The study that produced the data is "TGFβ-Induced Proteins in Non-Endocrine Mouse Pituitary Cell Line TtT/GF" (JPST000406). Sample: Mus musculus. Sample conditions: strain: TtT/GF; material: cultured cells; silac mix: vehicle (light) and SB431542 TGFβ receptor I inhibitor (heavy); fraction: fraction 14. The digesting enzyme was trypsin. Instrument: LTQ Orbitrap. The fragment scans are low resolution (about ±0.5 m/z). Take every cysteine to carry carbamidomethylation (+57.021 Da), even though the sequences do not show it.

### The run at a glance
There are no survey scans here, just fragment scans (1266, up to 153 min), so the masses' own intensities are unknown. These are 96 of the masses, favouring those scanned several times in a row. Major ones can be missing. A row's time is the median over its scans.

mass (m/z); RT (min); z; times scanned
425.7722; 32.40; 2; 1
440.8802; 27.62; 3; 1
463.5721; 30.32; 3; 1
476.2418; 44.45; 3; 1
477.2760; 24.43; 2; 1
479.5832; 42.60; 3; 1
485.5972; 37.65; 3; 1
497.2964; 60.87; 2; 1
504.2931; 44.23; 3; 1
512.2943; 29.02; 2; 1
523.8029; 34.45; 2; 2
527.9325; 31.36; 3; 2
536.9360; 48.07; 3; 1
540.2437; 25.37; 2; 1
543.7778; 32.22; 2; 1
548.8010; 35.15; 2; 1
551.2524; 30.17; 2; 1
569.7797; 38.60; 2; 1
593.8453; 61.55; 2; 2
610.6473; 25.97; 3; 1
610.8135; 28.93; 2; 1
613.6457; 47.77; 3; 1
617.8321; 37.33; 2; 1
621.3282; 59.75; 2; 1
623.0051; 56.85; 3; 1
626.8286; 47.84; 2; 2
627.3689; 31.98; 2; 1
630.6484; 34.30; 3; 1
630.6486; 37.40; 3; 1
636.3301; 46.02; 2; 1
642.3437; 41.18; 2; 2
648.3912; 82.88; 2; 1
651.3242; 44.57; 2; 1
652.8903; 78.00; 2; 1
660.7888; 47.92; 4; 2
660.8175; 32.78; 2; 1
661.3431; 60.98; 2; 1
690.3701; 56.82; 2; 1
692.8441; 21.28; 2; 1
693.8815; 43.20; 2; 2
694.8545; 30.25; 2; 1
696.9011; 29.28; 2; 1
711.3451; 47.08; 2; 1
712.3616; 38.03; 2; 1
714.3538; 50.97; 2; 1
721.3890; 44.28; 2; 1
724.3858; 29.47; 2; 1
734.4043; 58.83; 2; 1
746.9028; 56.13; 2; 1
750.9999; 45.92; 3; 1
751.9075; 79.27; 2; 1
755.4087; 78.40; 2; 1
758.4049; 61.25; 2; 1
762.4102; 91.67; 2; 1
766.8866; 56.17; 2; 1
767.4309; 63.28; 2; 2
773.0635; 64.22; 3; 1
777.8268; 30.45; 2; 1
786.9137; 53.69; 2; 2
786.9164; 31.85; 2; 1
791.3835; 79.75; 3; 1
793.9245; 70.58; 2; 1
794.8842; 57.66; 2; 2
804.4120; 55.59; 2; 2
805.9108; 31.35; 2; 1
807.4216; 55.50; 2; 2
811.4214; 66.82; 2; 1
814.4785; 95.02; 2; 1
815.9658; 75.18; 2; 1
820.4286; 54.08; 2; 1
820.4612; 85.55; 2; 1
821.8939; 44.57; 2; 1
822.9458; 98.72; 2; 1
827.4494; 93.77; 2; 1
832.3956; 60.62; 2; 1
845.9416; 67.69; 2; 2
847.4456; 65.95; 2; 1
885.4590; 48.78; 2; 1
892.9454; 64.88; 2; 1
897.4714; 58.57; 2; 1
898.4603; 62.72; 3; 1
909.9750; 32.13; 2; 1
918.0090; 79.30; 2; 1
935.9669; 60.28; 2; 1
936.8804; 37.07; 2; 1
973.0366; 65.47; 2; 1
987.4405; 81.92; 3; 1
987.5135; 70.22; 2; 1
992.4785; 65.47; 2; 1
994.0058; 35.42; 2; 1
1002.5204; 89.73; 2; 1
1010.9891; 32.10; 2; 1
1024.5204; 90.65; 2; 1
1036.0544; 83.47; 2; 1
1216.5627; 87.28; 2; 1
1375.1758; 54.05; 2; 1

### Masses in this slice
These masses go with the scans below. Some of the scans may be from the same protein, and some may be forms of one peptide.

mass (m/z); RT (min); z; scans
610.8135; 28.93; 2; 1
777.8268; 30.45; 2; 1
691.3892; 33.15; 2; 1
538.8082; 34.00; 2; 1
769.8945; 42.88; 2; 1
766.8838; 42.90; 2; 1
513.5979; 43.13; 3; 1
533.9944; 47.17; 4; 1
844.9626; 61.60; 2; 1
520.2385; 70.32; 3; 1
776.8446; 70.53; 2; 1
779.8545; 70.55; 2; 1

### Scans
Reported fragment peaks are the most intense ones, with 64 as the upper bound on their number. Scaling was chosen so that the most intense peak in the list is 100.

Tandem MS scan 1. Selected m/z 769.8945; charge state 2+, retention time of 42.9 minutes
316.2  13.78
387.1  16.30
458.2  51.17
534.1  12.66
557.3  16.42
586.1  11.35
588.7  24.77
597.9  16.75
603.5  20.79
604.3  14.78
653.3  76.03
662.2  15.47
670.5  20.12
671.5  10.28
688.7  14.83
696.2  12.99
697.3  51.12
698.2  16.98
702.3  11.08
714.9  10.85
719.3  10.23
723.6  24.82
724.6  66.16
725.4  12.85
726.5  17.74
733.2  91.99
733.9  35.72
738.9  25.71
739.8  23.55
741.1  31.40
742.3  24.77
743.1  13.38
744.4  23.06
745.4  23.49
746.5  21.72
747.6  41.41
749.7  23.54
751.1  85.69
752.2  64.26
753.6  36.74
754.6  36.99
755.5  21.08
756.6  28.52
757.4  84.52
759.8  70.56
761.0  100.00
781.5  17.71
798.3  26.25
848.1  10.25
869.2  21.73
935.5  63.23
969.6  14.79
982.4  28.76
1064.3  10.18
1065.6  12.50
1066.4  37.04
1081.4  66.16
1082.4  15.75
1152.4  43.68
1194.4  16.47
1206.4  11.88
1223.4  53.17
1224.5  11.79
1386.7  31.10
Putative IDs:
- TNEQMHQLVAAYK(+6.02)	99%
Protein: Annexin A6 (Anxa6, P14824)
Assigned peaks:
316.2: y2
387.1: y3
458.2: y4
557.3: y5
586.1: b5-H2O
597.9: y10++
662.2: y11++
670.5: y6
671.5: y6 isotope
719.3: y12++
741.1: b6
761.0: prec-H2O++
798.3: y7
869.2: b7
935.5: y8
982.4: b8
1064.3: b9-NH3
1066.4: y9
1081.4: b9
1082.4: b9 isotope
1152.4: b10
1194.4: y10
1206.4: b11-NH3
1223.4: b11
1224.5: b11 isotope
1386.7: b12

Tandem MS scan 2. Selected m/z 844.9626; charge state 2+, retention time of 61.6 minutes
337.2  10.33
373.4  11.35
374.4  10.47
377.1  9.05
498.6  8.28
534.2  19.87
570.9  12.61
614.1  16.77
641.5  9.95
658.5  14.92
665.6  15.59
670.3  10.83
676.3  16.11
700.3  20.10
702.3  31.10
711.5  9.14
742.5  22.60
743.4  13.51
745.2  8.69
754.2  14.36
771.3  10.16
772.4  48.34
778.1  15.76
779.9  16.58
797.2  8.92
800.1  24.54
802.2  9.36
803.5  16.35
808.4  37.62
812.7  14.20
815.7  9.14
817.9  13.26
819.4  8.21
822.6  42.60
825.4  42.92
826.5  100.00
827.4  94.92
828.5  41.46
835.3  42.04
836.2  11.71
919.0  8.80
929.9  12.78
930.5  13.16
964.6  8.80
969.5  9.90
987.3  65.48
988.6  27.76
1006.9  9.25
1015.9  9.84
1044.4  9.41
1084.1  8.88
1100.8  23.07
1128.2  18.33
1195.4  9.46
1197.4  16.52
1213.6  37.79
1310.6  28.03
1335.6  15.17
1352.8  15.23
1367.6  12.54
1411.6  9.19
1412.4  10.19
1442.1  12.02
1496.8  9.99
Putative IDs:
- SCEVIIGSTHILTPR(+6.02)	99%
Protein: Syntaxin-binding protein 3 (Stxbp3, Q60770)
Assigned peaks:
377.1: b3
702.3: b6
742.5: y6
743.4: y6 isotope
930.5: y8
969.5: y9-H2O
987.3: y9
1100.8: y10
1197.4: b11
1213.6: y11
1310.6: b12
1411.6: b13

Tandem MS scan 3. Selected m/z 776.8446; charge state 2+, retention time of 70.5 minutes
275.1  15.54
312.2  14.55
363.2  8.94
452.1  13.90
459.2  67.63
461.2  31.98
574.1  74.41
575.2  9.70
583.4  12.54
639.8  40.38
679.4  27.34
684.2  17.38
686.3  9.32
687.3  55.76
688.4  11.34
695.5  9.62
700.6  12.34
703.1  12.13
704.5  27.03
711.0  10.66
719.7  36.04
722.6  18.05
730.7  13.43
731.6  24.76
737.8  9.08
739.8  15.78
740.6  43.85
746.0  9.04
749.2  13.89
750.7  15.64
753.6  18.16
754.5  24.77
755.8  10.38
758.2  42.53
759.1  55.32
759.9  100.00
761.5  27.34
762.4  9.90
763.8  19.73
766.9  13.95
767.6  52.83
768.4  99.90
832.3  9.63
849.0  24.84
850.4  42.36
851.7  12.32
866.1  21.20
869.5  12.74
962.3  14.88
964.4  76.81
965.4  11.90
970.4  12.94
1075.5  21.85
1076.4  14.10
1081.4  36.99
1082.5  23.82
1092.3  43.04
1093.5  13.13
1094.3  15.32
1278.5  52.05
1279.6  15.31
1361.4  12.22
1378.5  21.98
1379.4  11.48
Putative IDs:
- NCWQNYLDFHR	99%
Protein: Cytochrome c oxidase subunit 6B1 (Cox6b1, P56391)
Assigned peaks:
275.1: b2
312.2: y2
459.2: y3
461.2: b3
574.1: y4
575.2: y4 isotope
639.8: y9++
687.3: y5
688.4: y5 isotope
703.1: b5
719.7: y10++
767.6: prec-H2O++
832.3: y6-H2O
850.4: y6
866.1: b6
962.3: b7-NH3
964.4: y7
965.4: y7 isotope
1075.5: y8-NH3
1092.3: y8
1094.3: b8
1278.5: y9
1279.6: y9 isotope
1378.5: b10
1379.4: b10 isotope

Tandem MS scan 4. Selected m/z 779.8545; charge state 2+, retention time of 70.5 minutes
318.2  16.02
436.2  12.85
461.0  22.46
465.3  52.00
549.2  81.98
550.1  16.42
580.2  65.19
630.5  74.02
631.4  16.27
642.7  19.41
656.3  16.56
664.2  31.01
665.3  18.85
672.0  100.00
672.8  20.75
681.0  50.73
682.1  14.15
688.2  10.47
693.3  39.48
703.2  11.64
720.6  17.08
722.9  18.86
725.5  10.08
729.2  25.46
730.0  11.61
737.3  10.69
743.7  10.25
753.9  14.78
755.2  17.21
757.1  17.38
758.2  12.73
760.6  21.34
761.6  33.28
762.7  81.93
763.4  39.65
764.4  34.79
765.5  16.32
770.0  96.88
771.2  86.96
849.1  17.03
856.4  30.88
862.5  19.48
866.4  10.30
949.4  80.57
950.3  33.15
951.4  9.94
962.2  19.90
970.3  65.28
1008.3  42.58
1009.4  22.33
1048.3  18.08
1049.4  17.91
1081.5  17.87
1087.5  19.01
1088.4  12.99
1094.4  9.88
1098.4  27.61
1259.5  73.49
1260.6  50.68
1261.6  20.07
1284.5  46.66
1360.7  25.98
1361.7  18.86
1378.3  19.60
Compared with scan 3, this peptide measures about 6.02 Da heavier. Recurring here: that scan's b3, b5, b6 and b8. Shifted by that mass: scan 3's y2 to 318.2, y3 to 465.3, y4 to 580.2, y5 to 693.3, y6 to 856.4.
Putative IDs:
- NCWQNYLDFHR(+6.02)	99%
Protein: Cytochrome c oxidase subunit 6B1 (Cox6b1, P56391)
Assigned peaks:
318.2: y2
461.0: b3
465.3: y3
580.2: y4
642.7: y9++
693.3: y5
703.2: b5
722.9: y10++
856.4: y6
866.4: b6
970.3: y7
1094.4: b8
1098.4: y8
1284.5: y9

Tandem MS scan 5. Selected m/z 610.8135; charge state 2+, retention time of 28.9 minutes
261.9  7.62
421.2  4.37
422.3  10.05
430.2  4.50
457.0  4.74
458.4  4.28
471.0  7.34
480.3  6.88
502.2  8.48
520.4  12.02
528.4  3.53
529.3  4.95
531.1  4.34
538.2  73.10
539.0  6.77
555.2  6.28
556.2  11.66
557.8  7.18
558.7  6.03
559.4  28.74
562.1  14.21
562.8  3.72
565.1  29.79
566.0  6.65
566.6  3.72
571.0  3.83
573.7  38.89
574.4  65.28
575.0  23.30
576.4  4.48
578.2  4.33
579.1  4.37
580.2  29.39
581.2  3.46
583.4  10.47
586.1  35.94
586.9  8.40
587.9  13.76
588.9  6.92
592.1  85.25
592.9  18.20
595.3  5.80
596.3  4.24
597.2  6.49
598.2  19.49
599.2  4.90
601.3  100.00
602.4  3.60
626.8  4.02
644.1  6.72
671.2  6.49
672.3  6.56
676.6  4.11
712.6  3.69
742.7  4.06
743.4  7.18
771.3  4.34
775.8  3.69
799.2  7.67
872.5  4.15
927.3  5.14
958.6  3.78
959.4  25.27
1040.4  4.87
Putative IDs:
- TCSEAIHQLR(+6.02)	90%
Protein: Syntaxin-18 (Stx18, Q8VDS8)
Assigned peaks:
422.3: y3
531.1: b5-H2O
559.4: y4
644.1: b6-H2O
672.3: y5
743.4: y6
799.2: b7
872.5: y7
927.3: b8
959.4: y8
1040.4: b9

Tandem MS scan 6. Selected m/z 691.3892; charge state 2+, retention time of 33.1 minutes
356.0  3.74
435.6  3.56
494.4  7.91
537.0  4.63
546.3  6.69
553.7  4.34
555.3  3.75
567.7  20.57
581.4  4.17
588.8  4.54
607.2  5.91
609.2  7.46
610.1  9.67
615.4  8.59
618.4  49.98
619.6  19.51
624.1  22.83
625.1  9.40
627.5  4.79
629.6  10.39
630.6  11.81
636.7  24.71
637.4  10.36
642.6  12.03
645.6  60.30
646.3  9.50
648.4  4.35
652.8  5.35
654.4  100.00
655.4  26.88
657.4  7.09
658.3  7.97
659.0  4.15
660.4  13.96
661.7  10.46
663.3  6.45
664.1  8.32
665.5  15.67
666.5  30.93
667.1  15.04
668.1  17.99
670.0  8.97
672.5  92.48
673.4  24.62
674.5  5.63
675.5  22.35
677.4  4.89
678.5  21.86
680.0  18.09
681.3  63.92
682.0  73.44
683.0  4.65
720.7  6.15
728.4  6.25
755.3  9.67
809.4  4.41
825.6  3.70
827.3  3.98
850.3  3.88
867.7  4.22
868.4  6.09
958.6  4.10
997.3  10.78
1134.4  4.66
Putative IDs:
- K(+6.02)LHELTVMQDR(+6.02)	99%
Protein: Kinesin-1 heavy chain (Kif5b, Q61768)
Assigned peaks:
555.3: y4
567.7: y9++
627.5: b5
654.4: y5
655.4: y5 isotope
682.0: prec-H2O++
728.4: b6
755.3: y6
809.4: b7-H2O
827.3: b7
850.3: y7-H2O
868.4: y7
958.6: b8
997.3: y8

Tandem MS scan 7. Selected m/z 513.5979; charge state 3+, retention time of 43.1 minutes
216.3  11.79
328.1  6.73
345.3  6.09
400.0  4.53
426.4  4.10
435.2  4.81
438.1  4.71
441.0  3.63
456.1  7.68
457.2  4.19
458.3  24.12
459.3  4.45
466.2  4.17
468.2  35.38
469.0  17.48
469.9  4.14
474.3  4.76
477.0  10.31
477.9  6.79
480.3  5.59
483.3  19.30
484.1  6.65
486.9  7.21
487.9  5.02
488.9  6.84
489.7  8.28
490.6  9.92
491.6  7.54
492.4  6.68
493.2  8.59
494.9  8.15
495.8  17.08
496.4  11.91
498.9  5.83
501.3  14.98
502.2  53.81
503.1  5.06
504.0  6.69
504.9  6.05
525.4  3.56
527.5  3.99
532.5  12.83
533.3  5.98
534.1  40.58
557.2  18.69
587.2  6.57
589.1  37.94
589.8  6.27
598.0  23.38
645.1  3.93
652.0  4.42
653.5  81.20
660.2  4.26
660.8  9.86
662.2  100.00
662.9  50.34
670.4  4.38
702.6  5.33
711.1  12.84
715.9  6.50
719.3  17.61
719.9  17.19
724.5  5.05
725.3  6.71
Same neutral mass as scan 1, at another charge and at about the same time. The peaks in common include that scan's y4, y5, y6, y10++, y11++ and y12++.
Putative IDs:
- TNEQMHQLVAAYK(+6.02)	99%
Protein: Annexin A6 (Anxa6, P14824)
Assigned peaks:
216.3: b2
345.3: b3
458.3: y4
459.3: y4 isotope
468.2: y8++
534.1: y9++
557.2: y5
598.0: y10++
662.2: y11++
670.4: y6
719.3: y12++

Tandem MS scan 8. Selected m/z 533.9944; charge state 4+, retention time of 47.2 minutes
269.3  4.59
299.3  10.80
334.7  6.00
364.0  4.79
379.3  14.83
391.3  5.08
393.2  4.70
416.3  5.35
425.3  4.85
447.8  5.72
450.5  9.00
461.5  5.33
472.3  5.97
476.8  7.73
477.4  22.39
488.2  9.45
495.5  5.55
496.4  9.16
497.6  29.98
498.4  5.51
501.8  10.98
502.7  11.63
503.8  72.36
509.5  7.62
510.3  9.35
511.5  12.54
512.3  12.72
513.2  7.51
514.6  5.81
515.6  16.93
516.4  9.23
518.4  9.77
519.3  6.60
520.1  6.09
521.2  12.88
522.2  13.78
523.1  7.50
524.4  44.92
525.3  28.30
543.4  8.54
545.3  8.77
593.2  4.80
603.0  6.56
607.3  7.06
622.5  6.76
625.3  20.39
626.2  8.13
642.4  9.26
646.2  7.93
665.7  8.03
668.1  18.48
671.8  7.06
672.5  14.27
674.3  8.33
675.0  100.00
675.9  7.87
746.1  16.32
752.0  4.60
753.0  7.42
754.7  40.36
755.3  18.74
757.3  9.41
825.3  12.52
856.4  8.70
Putative IDs:
- MHSVGICGSDVHYWEHGR(+6.02)	99%
Protein: Sorbitol dehydrogenase (Sord, Q64442)
Assigned peaks:
450.5: y11+++
503.8: y12+++
512.3: b5
545.3: y8++
603.0: y9++
607.3: b6-H2O
625.3: b6
626.2: b6 isotope
646.2: y10++
668.1: y17+++
675.0: y11++
754.7: y12++

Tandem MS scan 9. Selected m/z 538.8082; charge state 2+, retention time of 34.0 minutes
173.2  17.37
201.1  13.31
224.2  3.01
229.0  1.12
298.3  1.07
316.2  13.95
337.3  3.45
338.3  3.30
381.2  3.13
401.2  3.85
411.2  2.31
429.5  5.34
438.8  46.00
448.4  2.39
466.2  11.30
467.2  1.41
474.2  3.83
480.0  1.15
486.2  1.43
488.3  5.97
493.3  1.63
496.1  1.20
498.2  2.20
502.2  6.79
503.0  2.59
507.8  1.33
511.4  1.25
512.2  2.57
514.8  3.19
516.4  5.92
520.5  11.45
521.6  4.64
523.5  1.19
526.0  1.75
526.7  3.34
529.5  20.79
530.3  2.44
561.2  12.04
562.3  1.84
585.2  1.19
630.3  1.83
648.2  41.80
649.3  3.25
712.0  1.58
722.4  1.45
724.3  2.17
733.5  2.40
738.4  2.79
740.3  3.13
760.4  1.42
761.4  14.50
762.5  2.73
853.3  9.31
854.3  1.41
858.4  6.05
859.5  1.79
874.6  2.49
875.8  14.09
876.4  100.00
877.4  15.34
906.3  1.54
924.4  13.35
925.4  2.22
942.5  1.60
Putative IDs:
- TVDLSSHLAK(+6.02)	99%
Protein: Dolichyl-diphosphooligosaccharide--protein glycosyltransferase subunit 1 (Rpn1, Q91YQ5)
Assigned peaks:
173.2: a2
201.1: b2
224.2: y2
316.2: b3
337.3: y3
381.2: y7++
401.2: a4
411.2: b4-H2O
438.8: y8++
474.2: y4
498.2: b5-H2O
529.5: prec-H2O++
561.2: y5
562.3: y5 isotope
648.2: y6
649.3: y6 isotope
740.3: b7
761.4: y7
762.5: y7 isotope
853.3: b8
854.3: b8 isotope
858.4: y8-H2O
876.4: y8
877.4: y8 isotope
924.4: b9
925.4: b9 isotope

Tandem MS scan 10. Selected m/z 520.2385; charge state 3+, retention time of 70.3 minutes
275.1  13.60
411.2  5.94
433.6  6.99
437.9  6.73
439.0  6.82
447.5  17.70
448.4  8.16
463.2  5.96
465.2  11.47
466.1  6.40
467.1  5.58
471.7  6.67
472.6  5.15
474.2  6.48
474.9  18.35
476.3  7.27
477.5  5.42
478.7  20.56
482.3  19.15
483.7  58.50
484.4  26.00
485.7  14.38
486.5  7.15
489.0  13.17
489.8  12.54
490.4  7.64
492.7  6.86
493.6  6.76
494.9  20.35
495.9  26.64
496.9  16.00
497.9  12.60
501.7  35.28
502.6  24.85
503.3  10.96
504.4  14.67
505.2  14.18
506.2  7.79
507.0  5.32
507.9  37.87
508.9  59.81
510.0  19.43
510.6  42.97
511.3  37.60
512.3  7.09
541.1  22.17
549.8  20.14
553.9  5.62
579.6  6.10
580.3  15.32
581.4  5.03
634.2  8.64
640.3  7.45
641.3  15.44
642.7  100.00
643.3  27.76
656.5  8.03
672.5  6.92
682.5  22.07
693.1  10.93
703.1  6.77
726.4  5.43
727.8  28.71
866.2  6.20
The same neutral mass as scan 4, at another charge and at about the same time. Shared peaks include scan 4's b6, y3, y4 and y9++.
Putative IDs:
- NCWQNYLDFHR(+6.02)	99%
Protein: Cytochrome c oxidase subunit 6B1 (Cox6b1, P56391)
Assigned peaks:
275.1: b2
465.2: y3
485.7: y7++
490.4: b7++
549.8: y8++
580.3: y4
581.4: y4 isotope
642.7: y9++
866.2: b6

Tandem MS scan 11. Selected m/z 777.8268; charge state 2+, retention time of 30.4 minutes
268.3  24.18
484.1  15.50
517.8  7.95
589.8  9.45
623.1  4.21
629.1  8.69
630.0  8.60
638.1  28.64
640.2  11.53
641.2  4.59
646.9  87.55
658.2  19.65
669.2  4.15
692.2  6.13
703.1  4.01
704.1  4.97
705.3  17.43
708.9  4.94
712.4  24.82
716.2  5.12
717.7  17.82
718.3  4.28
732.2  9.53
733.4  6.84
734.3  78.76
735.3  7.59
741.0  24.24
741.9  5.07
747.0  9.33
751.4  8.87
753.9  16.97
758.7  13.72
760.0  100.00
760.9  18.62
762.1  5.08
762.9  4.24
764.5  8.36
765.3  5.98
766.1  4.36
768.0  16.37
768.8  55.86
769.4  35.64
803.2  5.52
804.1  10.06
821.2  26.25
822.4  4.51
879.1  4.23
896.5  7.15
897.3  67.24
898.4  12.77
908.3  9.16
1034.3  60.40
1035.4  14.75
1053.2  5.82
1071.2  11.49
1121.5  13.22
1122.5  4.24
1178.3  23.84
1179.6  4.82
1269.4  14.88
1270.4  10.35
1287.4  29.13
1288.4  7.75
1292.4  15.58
Putative IDs:
- MMNGSHYSYSESR(+6.02)	99%
Protein: Parkinson disease protein 7 homolog (Park7, Q99LX0)
Assigned peaks:
484.1: y4
517.8: y8++
589.8: y10++
640.2: b6-H2O
646.9: y11++
658.2: b6
712.4: y12++
716.2: y6-H2O
734.3: y6
735.3: y6 isotope
768.8: prec-H2O++
803.2: b7-H2O
804.1: b7-NH3
821.2: b7
822.4: b7 isotope
897.3: y7
898.4: y7 isotope
908.3: b8
1034.3: y8
1035.4: y8 isotope
1053.2: b9-H2O
1071.2: b9
1121.5: y9
1122.5: y9 isotope
1178.3: y10
1269.4: b11-H2O
1287.4: b11
1288.4: b11 isotope
1292.4: y11

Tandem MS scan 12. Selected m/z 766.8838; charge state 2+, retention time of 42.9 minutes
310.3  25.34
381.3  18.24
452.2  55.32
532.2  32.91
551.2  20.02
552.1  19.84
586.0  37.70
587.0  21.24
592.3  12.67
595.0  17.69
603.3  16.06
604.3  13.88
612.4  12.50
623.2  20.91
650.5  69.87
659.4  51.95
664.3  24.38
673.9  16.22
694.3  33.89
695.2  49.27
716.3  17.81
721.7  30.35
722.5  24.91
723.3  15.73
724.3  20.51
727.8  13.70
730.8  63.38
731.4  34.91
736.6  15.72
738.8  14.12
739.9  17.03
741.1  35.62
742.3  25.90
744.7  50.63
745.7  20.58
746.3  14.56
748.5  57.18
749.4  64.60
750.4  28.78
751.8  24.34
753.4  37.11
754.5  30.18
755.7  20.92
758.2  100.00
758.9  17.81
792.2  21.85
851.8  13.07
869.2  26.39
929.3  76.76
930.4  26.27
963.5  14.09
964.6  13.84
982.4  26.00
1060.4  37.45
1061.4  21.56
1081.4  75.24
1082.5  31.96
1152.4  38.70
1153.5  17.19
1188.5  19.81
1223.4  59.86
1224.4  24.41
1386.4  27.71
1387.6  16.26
Against scan 7, this peptide measures about 6.02 Da lighter. Moved by the same mass, divided by the ion's charge: scan 7's y4 to 452.2, y5 to 551.2, y6 to 664.3, y10++ to 595.0, y11++ to 659.4.
Putative IDs:
- TNEQMHQLVAAYK	99%
Protein: Annexin A6 (Anxa6, P14824)
Assigned peaks:
452.2: y4
551.2: y5
586.0: b5-H2O
595.0: y10++
612.4: b11++
659.4: y11++
664.3: y6
716.3: y12++
741.1: b6
792.2: y7
869.2: b7
929.3: y8
930.4: y8 isotope
982.4: b8
1060.4: y9
1061.4: y9 isotope
1081.4: b9
1082.5: b9 isotope
1152.4: b10
1153.5: b10 isotope
1188.5: y10
1223.4: b11
1224.4: b11 isotope
1386.4: b12
1387.6: b12 isotope

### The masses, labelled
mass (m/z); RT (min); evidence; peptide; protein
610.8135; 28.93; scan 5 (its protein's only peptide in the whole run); TCSEAIHQLR(+6.02); Stx18 (rests on one peptide)
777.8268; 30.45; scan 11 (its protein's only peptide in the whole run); MMNGSHYSYSESR(+6.02); Park7 (rests on one peptide)
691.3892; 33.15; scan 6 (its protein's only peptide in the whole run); K(+6.02)LHELTVMQDR(+6.02); Kif5b (rests on one peptide)
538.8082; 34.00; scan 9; TVDLSSHLAK(+6.02); Rpn1
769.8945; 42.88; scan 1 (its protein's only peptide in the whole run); TNEQMHQLVAAYK(+6.02); Anxa6 (rests on one peptide)
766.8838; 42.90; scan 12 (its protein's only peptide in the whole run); TNEQMHQLVAAYK; Anxa6 (rests on one peptide)
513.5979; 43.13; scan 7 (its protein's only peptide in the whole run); TNEQMHQLVAAYK(+6.02); Anxa6 (rests on one peptide)
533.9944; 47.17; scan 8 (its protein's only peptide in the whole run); MHSVGICGSDVHYWEHGR(+6.02); Sord (rests on one peptide)
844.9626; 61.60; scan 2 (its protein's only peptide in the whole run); SCEVIIGSTHILTPR(+6.02); Stxbp3 (rests on one peptide)
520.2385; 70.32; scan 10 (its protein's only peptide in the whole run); NCWQNYLDFHR(+6.02); Cox6b1 (rests on one peptide)
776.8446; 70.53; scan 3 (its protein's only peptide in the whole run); NCWQNYLDFHR; Cox6b1 (rests on one peptide)
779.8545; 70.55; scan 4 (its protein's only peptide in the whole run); NCWQNYLDFHR(+6.02); Cox6b1 (rests on one peptide)